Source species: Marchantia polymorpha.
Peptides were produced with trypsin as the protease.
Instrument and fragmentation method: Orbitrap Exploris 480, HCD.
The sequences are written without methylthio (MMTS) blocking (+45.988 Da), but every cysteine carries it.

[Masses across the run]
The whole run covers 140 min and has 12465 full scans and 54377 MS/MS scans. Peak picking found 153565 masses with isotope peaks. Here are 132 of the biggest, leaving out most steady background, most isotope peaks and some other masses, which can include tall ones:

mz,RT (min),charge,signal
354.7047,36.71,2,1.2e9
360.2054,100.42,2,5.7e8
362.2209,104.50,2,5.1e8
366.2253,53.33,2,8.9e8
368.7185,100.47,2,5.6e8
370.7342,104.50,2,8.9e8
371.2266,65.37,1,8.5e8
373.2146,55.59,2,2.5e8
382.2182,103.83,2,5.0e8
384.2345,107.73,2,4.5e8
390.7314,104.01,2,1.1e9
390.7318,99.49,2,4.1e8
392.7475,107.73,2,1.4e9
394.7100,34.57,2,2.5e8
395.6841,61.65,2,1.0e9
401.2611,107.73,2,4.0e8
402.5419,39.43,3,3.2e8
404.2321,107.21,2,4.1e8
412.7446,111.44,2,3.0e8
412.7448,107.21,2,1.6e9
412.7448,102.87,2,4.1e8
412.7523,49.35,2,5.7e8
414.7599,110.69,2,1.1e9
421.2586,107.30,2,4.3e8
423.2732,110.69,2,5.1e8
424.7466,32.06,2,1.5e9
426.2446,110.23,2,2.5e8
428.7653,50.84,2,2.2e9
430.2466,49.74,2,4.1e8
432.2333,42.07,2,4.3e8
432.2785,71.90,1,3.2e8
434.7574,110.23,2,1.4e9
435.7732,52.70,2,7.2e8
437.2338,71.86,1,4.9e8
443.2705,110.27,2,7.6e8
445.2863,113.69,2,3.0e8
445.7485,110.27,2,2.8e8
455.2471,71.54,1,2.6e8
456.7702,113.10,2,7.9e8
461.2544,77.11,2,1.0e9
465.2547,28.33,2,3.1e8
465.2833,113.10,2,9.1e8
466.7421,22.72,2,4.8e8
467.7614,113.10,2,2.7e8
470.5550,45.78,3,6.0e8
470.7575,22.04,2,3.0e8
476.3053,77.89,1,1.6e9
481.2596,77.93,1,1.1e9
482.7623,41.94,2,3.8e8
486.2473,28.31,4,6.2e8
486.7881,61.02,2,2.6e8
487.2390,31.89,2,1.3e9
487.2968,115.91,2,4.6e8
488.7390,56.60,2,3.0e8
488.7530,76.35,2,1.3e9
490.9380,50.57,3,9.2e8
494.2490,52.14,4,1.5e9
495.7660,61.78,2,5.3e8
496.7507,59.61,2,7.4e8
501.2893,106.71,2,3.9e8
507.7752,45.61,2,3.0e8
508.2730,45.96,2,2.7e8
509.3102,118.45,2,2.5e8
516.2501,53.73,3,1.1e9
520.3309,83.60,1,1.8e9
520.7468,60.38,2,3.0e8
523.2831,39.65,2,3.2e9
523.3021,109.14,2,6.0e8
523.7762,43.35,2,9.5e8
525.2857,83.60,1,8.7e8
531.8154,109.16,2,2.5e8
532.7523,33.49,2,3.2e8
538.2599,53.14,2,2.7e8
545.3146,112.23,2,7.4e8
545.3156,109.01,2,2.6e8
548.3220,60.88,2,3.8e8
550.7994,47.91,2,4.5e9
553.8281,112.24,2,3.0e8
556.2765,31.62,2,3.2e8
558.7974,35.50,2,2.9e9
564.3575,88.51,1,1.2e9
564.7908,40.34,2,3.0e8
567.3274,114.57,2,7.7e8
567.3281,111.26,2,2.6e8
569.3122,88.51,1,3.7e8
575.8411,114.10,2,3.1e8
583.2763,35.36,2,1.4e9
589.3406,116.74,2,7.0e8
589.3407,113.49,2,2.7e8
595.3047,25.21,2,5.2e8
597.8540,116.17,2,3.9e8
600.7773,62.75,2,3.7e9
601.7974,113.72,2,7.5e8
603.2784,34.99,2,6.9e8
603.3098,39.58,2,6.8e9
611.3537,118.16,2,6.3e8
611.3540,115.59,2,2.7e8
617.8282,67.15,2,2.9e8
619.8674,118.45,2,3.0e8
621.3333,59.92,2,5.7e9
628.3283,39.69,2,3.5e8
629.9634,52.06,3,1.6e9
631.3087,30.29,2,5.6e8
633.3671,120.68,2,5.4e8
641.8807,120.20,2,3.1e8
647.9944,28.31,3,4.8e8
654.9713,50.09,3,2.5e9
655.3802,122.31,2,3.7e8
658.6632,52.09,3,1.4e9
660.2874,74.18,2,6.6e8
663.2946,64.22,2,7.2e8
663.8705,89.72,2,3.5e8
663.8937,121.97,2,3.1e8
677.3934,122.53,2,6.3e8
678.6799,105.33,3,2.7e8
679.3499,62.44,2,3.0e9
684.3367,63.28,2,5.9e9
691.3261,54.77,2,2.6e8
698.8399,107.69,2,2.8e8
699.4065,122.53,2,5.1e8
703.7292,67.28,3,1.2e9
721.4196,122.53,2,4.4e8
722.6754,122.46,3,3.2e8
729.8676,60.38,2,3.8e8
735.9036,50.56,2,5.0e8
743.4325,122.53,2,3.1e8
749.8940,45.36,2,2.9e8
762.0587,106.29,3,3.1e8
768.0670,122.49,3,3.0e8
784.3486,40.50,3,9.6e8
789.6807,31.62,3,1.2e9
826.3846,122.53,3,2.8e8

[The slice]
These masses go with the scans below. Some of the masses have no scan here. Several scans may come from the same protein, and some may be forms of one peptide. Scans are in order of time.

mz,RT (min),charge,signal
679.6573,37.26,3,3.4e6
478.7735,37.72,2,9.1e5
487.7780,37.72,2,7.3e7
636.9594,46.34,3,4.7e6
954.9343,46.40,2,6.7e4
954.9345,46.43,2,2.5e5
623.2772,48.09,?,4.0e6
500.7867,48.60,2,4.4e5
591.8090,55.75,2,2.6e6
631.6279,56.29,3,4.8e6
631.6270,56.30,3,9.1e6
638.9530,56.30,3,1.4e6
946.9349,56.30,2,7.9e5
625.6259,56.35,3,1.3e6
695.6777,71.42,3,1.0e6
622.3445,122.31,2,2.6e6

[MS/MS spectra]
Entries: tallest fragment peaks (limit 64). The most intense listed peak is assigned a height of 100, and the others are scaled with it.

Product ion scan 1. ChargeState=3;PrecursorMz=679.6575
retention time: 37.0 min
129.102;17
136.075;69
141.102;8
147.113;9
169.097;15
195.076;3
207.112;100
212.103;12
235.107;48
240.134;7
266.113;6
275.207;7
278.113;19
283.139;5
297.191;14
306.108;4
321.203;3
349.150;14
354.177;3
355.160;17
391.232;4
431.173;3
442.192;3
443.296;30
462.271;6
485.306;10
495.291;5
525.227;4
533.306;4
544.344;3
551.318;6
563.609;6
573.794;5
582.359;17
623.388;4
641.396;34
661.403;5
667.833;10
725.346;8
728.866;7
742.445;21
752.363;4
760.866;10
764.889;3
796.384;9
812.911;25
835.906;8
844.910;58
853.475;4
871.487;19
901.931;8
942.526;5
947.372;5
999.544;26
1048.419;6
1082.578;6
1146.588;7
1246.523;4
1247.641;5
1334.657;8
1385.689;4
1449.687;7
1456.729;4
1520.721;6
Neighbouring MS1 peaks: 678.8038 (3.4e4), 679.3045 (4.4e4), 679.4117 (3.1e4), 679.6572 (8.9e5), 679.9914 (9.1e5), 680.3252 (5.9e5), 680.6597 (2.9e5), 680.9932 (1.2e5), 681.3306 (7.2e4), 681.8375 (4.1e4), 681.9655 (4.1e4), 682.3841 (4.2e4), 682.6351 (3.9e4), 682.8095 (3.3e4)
Candidates:
1) AYNPAADSTM(ox)GAETPTPAKK: 99%
Protein: Nop domain-containing protein (AXG93_3105s1200, A0A176WKQ4)
Peak labels:
y1: 147.113
y2: 275.207
y4: 443.296
y5: 544.344
y6: 641.396
y6 2+: 321.203
y7: 742.445
y8: 871.487
y9: 942.526
y10: 999.544
y11: 1146.588
y11 2+: 573.794
y13: 1334.657
y13 2+: 667.833
y14: 1449.687
y14 2+: 725.346
y15: 1520.721
y15 2+: 760.866
y16 2+: 796.384
y17 2+: 844.910
y17 3+: 563.609
y18 2+: 901.931
b2: 235.107
b3: 349.150
y1-H2O: 129.102
y6-H2O: 623.388
y8-H2O: 853.475
y11-CH4SO: 1082.578
y14-CH4SO: 1385.689
y15-CH4SO: 1456.729
y15-CH4SO 2+: 728.866
y17-CH4SO 2+: 812.911
y17-H2O 2+: 835.906
a2: 207.112
internal PA-CO: 141.102
internal PA: 169.097
internal NP: 212.103
internal PAA: 240.134
internal YN: 278.113
internal NPA: 283.139
internal PAK: 297.191
internal NPAA: 354.177
internal PAAD: 355.160
internal PAADS: 442.192
internal PTPAK: 495.291
immonium Y: 136.075

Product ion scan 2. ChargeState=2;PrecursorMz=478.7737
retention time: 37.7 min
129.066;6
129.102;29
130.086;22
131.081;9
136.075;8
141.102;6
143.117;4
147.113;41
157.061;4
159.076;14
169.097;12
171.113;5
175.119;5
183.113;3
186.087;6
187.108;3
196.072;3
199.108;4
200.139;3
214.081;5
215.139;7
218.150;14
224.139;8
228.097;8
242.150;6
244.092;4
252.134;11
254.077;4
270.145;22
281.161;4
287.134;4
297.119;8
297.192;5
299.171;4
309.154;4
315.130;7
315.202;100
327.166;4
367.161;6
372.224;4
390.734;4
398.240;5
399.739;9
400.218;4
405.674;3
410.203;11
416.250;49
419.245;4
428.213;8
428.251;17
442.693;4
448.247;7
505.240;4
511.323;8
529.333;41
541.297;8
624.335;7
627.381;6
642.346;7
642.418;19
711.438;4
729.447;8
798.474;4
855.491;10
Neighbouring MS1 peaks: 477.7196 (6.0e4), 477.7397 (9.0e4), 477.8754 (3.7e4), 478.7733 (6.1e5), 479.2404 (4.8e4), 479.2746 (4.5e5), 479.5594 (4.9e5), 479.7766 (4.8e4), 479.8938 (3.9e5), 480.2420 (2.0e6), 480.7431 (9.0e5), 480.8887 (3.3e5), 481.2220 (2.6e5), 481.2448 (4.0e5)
Candidates:
1) TGS(-h2o)SLITPAK: 75%
2) TGSS(-h2o)LITPAK: 15%
The peaks do not settle the modification site.
Protein: Nop domain-containing protein (AXG93_3105s1200, A0A176WKQ4)
Peak labels (first sequence):
y1: 147.113
y2: 218.150
y3: 315.202
y4: 416.250
y5: 529.333
y6: 642.418
y7: 729.447
y8: 798.474
y8 2+: 399.739
y9: 855.491
y9 2+: 428.251
b2: 159.076
b3: 228.097
b4: 315.130
b5: 428.213
b6: 541.297
b7: 642.346
y1-H2O: 129.102
y1-NH3: 130.086
y2-H2O: 200.139
y3-H2O: 297.192
y4-H2O: 398.240
y5-H2O: 511.323
y7-H2O: 711.438
y8-H2O 2+: 390.734
y9-H2O 2+: 419.245
b4-H2O: 297.119
b5-H2O: 410.203
b7-H2O: 624.335
a2: 131.081
a4: 287.134
a5: 400.218
internal S(-h2o)S-CO: 129.066
internal PA-CO: 141.102
internal S(-h2o)S: 157.061
internal PA: 169.097
internal TP-CO: 171.113
internal GS(-h2o)S-H2O: 196.072
internal TP: 199.108
internal GS(-h2o)S: 214.081
internal IT: 215.139
internal S(-h2o)SL-H2O: 252.134
internal S(-h2o)SL: 270.145
internal GS(-h2o)SL: 327.166

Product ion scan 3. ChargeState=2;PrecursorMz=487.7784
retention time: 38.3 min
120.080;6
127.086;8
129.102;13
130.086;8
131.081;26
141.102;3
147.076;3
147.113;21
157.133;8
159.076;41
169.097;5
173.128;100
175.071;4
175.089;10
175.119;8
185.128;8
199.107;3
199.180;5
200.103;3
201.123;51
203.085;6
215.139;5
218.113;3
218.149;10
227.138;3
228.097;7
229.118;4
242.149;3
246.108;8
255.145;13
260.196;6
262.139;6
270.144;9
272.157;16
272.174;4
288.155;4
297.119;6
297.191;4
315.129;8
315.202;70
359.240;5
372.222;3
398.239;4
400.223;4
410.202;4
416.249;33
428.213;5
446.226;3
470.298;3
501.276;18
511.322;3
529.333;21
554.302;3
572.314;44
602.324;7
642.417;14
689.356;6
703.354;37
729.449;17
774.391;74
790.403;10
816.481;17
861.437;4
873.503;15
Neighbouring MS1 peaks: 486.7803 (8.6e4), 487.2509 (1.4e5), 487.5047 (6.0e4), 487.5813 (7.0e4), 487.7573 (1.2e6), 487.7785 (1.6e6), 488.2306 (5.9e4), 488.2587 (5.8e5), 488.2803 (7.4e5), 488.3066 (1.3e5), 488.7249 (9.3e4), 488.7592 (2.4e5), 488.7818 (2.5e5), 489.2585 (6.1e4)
Candidates:
1) TGSSLITPAK: 99%
Protein: Nop domain-containing protein (AXG93_3105s1200, A0A176WKQ4)
Peak labels:
y1: 147.113
y2: 218.149
y3: 315.202
y4: 416.249
y5: 529.333
y6: 642.417
y7: 729.449
y8: 816.481
y9: 873.503
b2: 159.076
b3: 246.108
b5: 446.226
y1-H2O: 129.102
y1-NH3: 130.086
y2-NH3: 201.123
y3-H2O: 297.191
y4-H2O: 398.239
y5-H2O: 511.322
b3-H2O: 228.097
b4-H2O: 315.129
b5-H2O: 428.213
a2: 131.081
a3: 218.113
internal PA-CO: 141.102
internal SS-CO: 147.076
internal PA: 169.097
internal SS: 175.071
internal TP: 199.107
internal IT: 215.139
internal TPA: 270.144
internal SSL: 288.155
Likely co-fragmented peptide: SLAMATQPR (2+), giving y1 175.119, y4 501.276, y5 572.314, y6 703.354, y7 774.391

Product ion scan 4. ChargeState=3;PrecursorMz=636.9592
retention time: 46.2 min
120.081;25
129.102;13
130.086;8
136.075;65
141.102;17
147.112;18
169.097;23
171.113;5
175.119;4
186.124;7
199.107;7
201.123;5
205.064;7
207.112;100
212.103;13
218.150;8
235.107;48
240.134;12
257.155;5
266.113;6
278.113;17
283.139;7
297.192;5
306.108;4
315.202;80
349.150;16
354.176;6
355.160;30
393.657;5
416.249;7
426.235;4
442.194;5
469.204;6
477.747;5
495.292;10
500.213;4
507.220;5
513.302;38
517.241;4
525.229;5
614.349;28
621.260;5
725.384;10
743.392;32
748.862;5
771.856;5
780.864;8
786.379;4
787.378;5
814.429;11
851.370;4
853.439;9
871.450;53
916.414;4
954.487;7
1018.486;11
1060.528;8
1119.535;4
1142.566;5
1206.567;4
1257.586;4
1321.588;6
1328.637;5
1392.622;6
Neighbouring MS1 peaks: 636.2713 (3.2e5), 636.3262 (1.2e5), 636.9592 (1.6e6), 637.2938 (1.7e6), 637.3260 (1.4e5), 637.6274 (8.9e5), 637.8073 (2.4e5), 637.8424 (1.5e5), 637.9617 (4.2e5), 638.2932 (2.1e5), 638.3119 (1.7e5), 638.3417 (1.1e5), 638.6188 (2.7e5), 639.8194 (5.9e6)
Against scan 1, the neutral mass is about 128.09 Da lighter. Shared peaks include scan 1's b2, b3 and y1. Moved by the same mass, divided by the ion's charge: that scan's y4 to 315.202 (y3 here), y5 to 416.249 (y4 here), y6 to 513.302 (y5 here), y6 2+ to 257.155 (y5 2+ here), y7 to 614.349 (y6 here).
Candidates:
1) AYNPAADSTM(ox)GAETPTPAK: 99%
Protein: Nop domain-containing protein (AXG93_3105s1200, A0A176WKQ4)
Peak labels:
y1: 147.112
y2: 218.150
y3: 315.202
y4: 416.249
y5: 513.302
y5 2+: 257.155
y6: 614.349
y7: 743.392
y8: 814.429
y9: 871.450
y10: 1018.486
y11: 1119.535
y12: 1206.567
y13: 1321.588
y14: 1392.622
y16 2+: 780.864
b2: 235.107
b3: 349.150
b5: 517.241
y1-H2O: 129.102
y1-NH3: 130.086
y2-NH3: 201.123
y3-H2O: 297.192
y5-H2O: 495.292
y7-H2O: 725.384
y9-H2O: 853.439
y10-CH4SO: 954.487
y12-CH4SO: 1142.566
y13-CH4SO: 1257.586
y14-CH4SO: 1328.637
y16-CH4SO 2+: 748.862
y16-H2O 2+: 771.856
b5-NH3: 500.213
a2: 207.112
internal PA-CO: 141.102
internal PA: 169.097
internal TP-CO: 171.113
internal TP: 199.107
internal M(ox)G: 205.064
internal NP: 212.103
internal PAA: 240.134
internal YN: 278.113
internal NPA: 283.139
internal NPAA: 354.176
internal PAAD: 355.160
internal PAADS: 442.194
immonium Y: 136.075

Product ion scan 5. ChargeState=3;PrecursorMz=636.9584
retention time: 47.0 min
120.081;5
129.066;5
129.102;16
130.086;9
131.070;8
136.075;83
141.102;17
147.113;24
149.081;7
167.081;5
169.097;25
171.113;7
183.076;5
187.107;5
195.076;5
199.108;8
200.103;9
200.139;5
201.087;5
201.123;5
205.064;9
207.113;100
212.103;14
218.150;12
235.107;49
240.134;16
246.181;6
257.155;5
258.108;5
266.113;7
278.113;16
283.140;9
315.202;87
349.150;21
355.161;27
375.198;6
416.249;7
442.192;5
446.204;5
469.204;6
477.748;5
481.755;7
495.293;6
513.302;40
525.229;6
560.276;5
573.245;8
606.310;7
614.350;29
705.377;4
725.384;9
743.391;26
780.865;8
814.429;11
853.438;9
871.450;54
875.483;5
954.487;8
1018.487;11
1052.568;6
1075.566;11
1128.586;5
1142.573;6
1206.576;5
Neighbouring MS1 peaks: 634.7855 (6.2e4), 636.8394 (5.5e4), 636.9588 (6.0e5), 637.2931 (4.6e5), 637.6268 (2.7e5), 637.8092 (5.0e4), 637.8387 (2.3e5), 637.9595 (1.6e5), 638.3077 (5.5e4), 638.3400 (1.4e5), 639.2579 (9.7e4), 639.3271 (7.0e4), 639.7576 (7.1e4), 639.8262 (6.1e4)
Same precursor as scan 4. Recurring here: scan 4's y5, y5 2+, y6, y7, y8, y9, y10 and y16 2+.
Candidates:
1) AYNPAADSTM(ox)GAETPTPAK: 99%
Protein: Nop domain-containing protein (AXG93_3105s1200, A0A176WKQ4)
Peak labels:
y1: 147.113
y2: 218.150
y3: 315.202
y4: 416.249
y5: 513.302
y5 2+: 257.155
y6: 614.350
y7: 743.391
y8: 814.429
y9: 871.450
y10: 1018.487
y16 2+: 780.865
b2: 235.107
b3: 349.150
b4: 446.204
y1-H2O: 129.102
y1-NH3: 130.086
y2-H2O: 200.139
y2-NH3: 201.123
y5-H2O: 495.293
y7-H2O: 725.384
y9-H2O: 853.438
y10-CH4SO: 954.487
y12-CH4SO: 1142.573
a2: 207.113
internal GA: 129.066
internal PA-CO: 141.102
internal PA: 169.097
internal TP-CO: 171.113
internal AE-H2O: 183.076
internal TP: 199.108
internal AE: 201.087
internal M(ox)G: 205.064
internal NP: 212.103
internal PAA: 240.134
internal AAD: 258.108
internal YN: 278.113
internal NPA: 283.140
internal PAAD: 355.161
internal PAADS: 442.192
immonium Y: 136.075

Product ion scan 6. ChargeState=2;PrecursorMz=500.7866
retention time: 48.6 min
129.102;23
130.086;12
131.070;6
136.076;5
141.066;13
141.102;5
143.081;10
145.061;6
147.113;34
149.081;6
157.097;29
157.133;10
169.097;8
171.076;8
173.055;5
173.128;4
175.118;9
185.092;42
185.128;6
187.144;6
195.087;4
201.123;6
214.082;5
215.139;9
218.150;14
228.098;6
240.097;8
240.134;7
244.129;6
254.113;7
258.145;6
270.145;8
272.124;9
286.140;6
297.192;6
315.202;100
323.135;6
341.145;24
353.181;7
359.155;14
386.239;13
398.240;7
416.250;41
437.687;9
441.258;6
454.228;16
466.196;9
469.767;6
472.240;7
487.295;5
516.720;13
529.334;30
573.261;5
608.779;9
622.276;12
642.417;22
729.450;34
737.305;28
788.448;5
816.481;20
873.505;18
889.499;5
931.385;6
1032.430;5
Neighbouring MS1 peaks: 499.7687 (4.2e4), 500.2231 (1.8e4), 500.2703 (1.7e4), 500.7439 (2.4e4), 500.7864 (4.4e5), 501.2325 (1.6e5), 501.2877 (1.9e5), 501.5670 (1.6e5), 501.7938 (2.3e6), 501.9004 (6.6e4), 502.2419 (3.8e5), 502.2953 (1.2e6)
Against scan 3, the neutral mass is about 26.02 Da heavier. Recurring here: that scan's y2, y3, y4, y5, y6, y7, y8 and y9. Shifted by that mass: that scan's b2 to 185.092, b3 to 272.124, b5 to 472.240.
Candidates:
1) (+26)-TGSSLITPAK: 85%
Protein: Nop domain-containing protein (AXG93_3105s1200, A0A176WKQ4)
Peak labels:
y1: 147.113
y2: 218.150
y3: 315.202
y4: 416.250
y5: 529.334
y6: 642.417
y7: 729.450
y8: 816.481
y9: 873.505
b2: 185.092
b3: 272.124
b4: 359.155
b5: 472.240
y1-H2O: 129.102
y1-NH3: 130.086
y2-NH3: 201.123
y3-H2O: 297.192
y4-H2O: 398.240
b3-H2O: 254.113
b4-H2O: 341.145
b5-H2O: 454.228
a2: 157.097
a3: 244.129
internal PA-CO: 141.102
internal GS: 145.061
internal PA: 169.097
internal IT-CO: 187.144
internal IT: 215.139
internal TPA: 270.145

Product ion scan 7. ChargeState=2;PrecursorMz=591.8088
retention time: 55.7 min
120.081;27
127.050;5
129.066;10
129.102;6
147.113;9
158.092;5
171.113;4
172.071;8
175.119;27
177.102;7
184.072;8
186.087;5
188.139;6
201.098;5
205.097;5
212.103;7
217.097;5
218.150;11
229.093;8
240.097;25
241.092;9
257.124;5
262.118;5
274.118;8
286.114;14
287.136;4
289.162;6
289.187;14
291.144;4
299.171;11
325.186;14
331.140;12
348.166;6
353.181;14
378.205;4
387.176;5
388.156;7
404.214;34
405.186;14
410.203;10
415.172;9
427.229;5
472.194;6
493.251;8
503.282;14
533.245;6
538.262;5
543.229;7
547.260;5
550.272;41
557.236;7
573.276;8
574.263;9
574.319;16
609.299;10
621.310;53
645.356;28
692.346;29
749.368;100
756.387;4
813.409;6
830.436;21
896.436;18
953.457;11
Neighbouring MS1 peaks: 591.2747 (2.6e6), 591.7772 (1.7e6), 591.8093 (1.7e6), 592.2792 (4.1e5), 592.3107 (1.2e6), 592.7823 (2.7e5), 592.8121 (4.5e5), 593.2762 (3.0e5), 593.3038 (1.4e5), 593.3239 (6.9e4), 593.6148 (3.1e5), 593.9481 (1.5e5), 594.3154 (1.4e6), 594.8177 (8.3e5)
Candidates:
1) KTGSSLIT(ph)PAK: 40%
Protein: Nop domain-containing protein (AXG93_3105s1200, A0A176WKQ4), if the peptide is right
Peak labels:
y1: 147.113
y2: 218.150
y5: 609.299
b6: 574.319
y1-H2O: 129.102
y6-NH3 2+: 353.181

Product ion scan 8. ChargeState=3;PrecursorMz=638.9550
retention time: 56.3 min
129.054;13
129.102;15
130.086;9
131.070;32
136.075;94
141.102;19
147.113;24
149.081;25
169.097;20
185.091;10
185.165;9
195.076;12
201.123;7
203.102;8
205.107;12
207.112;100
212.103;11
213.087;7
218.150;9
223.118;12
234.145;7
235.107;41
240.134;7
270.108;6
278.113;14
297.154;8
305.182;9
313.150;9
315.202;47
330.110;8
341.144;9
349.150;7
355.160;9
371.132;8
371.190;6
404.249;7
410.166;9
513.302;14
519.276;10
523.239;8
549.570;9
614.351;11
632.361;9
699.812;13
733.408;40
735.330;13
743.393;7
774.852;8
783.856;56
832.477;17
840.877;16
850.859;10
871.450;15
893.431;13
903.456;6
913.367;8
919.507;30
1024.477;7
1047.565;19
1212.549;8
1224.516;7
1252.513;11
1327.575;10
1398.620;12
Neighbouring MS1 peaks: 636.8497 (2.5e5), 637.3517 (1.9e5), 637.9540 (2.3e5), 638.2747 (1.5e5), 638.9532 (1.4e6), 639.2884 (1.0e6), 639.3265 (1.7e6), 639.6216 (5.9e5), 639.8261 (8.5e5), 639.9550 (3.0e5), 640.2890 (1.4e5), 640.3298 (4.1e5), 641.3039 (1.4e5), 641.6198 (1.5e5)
Relative to scan 4, this peptide measures about 5.99 Da heavier. Shared peaks include that scan's b2, b3, y1, y2, y3, y5 and y6. Moved by the same mass, divided by the ion's charge: that scan's y10 to 1024.477, y12 to 1212.549, y13 to 1327.575, y14 to 1398.620, y16 2+ to 783.856.
Candidates:
1) AYNPAADSTMGAETPTPAK and a sodium ion in place of a proton (+21.982 Da), position not fixed by the fragments: 90%
Protein: Nop domain-containing protein (AXG93_3105s1200, A0A176WKQ4)
Peak labels:
y1: 147.113
y2: 218.150
y3: 315.202
y5: 513.302
y6: 614.351
y9: 893.431
y10: 1024.477
y12: 1212.549
y13: 1327.575
y14: 1398.620
y14 2+: 699.812
y15 2+: 735.330
y16 2+: 783.856
y17 2+: 840.877
b2: 235.107
b3: 349.150
y1-H2O: 129.102
y1-NH3: 130.086
y2-NH3: 201.123
y16-H2O 2+: 774.852
a2: 207.112
internal PA-CO: 141.102
internal PA: 169.097
internal NP: 212.103
internal PAA: 240.134
internal YN: 278.113
internal PAAD: 355.160
immonium Y: 136.075

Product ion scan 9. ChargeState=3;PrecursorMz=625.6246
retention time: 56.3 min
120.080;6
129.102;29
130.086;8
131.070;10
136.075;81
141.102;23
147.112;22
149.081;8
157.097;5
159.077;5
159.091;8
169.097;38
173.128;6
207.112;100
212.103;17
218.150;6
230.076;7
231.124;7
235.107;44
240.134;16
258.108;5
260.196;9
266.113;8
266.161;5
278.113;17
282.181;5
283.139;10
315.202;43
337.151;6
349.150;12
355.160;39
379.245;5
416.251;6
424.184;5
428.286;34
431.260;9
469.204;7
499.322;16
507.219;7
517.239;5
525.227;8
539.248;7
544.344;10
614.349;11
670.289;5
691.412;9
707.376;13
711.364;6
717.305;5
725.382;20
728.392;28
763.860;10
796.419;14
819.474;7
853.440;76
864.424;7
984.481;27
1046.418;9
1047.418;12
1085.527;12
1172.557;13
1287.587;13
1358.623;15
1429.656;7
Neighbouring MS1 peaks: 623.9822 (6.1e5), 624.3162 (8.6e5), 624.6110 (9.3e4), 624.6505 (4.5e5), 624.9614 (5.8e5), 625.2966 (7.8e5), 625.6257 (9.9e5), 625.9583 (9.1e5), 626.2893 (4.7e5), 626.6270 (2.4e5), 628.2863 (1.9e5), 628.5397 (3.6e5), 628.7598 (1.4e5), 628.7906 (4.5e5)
Relative to scan 5, this peptide measures about 34.00 Da lighter. Shared peaks include scan 5's b2, b3, y1, y2, y3, y4 and y6. Shifted by that mass, divided by the ion's charge: scan 5's y10 to 984.481, y16 2+ to 763.860.
Candidates:
1) AYNPAADSTMGAE(-h2o)TPTPAK: 85%
Protein: Nop domain-containing protein (AXG93_3105s1200, A0A176WKQ4)
Peak labels:
y1: 147.112
y2: 218.150
y3: 315.202
y4: 416.251
y6: 614.349
y7: 725.382
y8: 796.419
y9: 853.440
y10: 984.481
y11: 1085.527
y12: 1172.557
y13: 1287.587
y14: 1358.623
y15: 1429.656
y16 2+: 763.860
b2: 235.107
b3: 349.150
b5: 517.239
y1-H2O: 129.102
y1-NH3: 130.086
y7-H2O: 707.376
a2: 207.112
internal PA-CO: 141.102
internal PA: 169.097
internal NP: 212.103
internal PAA: 240.134
internal AAD: 258.108
internal YN: 278.113
internal NPA: 283.139
internal PAAD: 355.160
immonium Y: 136.075

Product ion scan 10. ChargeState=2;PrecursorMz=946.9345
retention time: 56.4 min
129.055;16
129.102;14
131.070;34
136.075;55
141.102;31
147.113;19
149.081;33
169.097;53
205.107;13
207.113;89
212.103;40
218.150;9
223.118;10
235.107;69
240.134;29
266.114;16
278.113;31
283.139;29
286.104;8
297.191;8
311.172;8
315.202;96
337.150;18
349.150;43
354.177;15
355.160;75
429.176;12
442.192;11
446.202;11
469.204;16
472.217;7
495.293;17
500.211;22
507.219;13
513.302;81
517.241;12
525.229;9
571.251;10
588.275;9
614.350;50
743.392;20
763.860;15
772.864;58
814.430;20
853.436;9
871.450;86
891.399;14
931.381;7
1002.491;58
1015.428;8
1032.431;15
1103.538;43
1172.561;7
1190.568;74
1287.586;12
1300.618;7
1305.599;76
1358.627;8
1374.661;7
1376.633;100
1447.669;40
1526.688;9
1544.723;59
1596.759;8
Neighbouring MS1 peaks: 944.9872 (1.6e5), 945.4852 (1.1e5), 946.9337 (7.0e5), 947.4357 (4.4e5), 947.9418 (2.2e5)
Compared with scan 5, the neutral mass is about 16.00 Da lighter. Shared peaks include that scan's y1, y2, y3, y5, y6, y7, y8 and y9. Moved by the same mass, divided by the ion's charge: that scan's y10 to 1002.491, y16 2+ to 772.864.
Candidates:
1) AYNPAADSTMGAETPTPAK: 99%
Protein: Nop domain-containing protein (AXG93_3105s1200, A0A176WKQ4)
Peak labels:
y1: 147.113
y2: 218.150
y3: 315.202
y5: 513.302
y6: 614.350
y7: 743.392
y8: 814.430
y9: 871.450
y10: 1002.491
y11: 1103.538
y12: 1190.568
y13: 1305.599
y14: 1376.633
y15: 1447.669
y16: 1544.723
y16 2+: 772.864
b2: 235.107
b3: 349.150
b4: 446.202
b5: 517.241
b6: 588.275
y1-H2O: 129.102
y3-H2O: 297.191
y5-H2O: 495.293
y9-H2O: 853.436
y12-H2O: 1172.561
y13-H2O: 1287.586
y14-H2O: 1358.627
y16-H2O 2+: 763.860
b4-NH3: 429.176
b5-NH3: 500.211
b6-NH3: 571.251
a2: 207.113
internal PA-CO: 141.102
internal PA: 169.097
internal NP: 212.103
internal PAA: 240.134
internal YN: 278.113
internal NPA: 283.139
internal NPAA: 354.177
internal PAAD: 355.160
internal PAADS: 442.192
immonium Y: 136.075

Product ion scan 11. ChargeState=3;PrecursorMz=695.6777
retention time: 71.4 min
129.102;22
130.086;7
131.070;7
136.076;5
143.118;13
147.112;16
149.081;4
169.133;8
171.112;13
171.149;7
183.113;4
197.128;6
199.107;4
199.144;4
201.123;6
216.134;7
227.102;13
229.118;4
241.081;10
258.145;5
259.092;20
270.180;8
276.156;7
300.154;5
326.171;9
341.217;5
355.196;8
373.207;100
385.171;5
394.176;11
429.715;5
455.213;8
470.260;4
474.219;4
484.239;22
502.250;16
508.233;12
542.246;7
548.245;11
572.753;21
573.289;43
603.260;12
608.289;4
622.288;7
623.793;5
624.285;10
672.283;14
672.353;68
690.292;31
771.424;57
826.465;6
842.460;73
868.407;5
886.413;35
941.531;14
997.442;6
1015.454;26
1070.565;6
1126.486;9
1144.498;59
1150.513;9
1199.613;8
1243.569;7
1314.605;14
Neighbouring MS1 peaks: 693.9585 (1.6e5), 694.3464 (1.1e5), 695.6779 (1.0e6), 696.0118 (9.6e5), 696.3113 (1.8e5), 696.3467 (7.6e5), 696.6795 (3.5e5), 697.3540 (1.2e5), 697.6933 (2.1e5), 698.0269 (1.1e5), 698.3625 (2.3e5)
Candidates:
1) SKEEESPVEEVAVVAEPEK: 99%
Protein: Nop domain-containing protein (AXG93_3105s1200, A0A176WKQ4)
Peak labels:
y1: 147.112
y2: 276.156
y3: 373.207
y4: 502.250
y5: 573.289
y6: 672.353
y7: 771.424
y8: 842.460
y9: 941.531
y10: 1070.565
y11: 1199.613
b2: 216.134
b4: 474.219
b5: 603.260
b6: 690.292
b7 2+: 394.176
b8: 886.413
b9: 1015.454
b9 2+: 508.233
b10: 1144.498
b10 2+: 572.753
b11: 1243.569
b11 2+: 622.288
b12: 1314.605
y1-H2O: 129.102
y1-NH3: 130.086
y2-H2O: 258.145
y3-H2O: 355.196
y4-H2O: 484.239
b2-NH3: 199.107
b6-H2O: 672.283
b7-H2O 2+: 385.171
b8-H2O: 868.407
b9-H2O: 997.442
b10-H2O: 1126.486
internal VA-CO: 143.118
internal PV-CO: 169.133
internal VA: 171.112
internal VV-CO: 171.149
internal PV: 197.128
internal VV: 199.144
internal VE-CO: 201.123
internal EP: 227.102
internal VE: 229.118
internal EE-H2O: 241.081
internal EE: 259.092
internal VAV: 270.180
internal EVA: 300.154
internal PVE: 326.171
internal AVVA: 341.217
internal PVEE: 455.213

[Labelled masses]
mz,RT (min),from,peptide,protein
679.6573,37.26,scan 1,AYNPAADSTM(ox)GAETPTPAKK,Nop domain-containing protein (A0A176WKQ4)
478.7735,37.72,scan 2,TGS(-h2o)SLITPAK (site uncertain),Nop domain-containing protein (A0A176WKQ4)
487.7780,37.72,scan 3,TGSSLITPAK,Nop domain-containing protein (A0A176WKQ4)
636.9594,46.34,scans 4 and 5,AYNPAADSTM(ox)GAETPTPAK,Nop domain-containing protein (A0A176WKQ4)
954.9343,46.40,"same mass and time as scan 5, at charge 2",AYNPAADSTM(ox)GAETPTPAK,Nop domain-containing protein (A0A176WKQ4)
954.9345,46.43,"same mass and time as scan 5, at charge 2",AYNPAADSTM(ox)GAETPTPAK,Nop domain-containing protein (A0A176WKQ4)
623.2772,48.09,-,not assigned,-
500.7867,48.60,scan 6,(+26)-TGSSLITPAK,Nop domain-containing protein (A0A176WKQ4)
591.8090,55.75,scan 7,KTGSSLIT(ph)PAK (only a guess),"Nop domain-containing protein (A0A176WKQ4), if the peptide is right"
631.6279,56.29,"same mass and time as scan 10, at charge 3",AYNPAADSTMGAETPTPAK,Nop domain-containing protein (A0A176WKQ4)
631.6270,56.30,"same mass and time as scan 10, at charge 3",AYNPAADSTMGAETPTPAK,Nop domain-containing protein (A0A176WKQ4)
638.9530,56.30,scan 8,AYNPAADSTMGAETPTPAK with a sodium ion in place of a proton (+21.982 Da) (unlocalised),Nop domain-containing protein (A0A176WKQ4)
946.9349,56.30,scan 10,AYNPAADSTMGAETPTPAK,Nop domain-containing protein (A0A176WKQ4)
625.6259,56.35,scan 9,AYNPAADSTMGAE(-h2o)TPTPAK,Nop domain-containing protein (A0A176WKQ4)
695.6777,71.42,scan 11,SKEEESPVEEVAVVAEPEK,Nop domain-containing protein (A0A176WKQ4)
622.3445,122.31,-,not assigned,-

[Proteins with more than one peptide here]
- Scans 1, 2, 3, 4, 5, 6, 8, 9, 10 and 11: 4 peptides of Nop domain-containing protein (AXG93_3105s1200, A0A176WKQ4). These scans cover residues 522-551 and 556-574 of its 634 residues. Scan 7 may belong here too.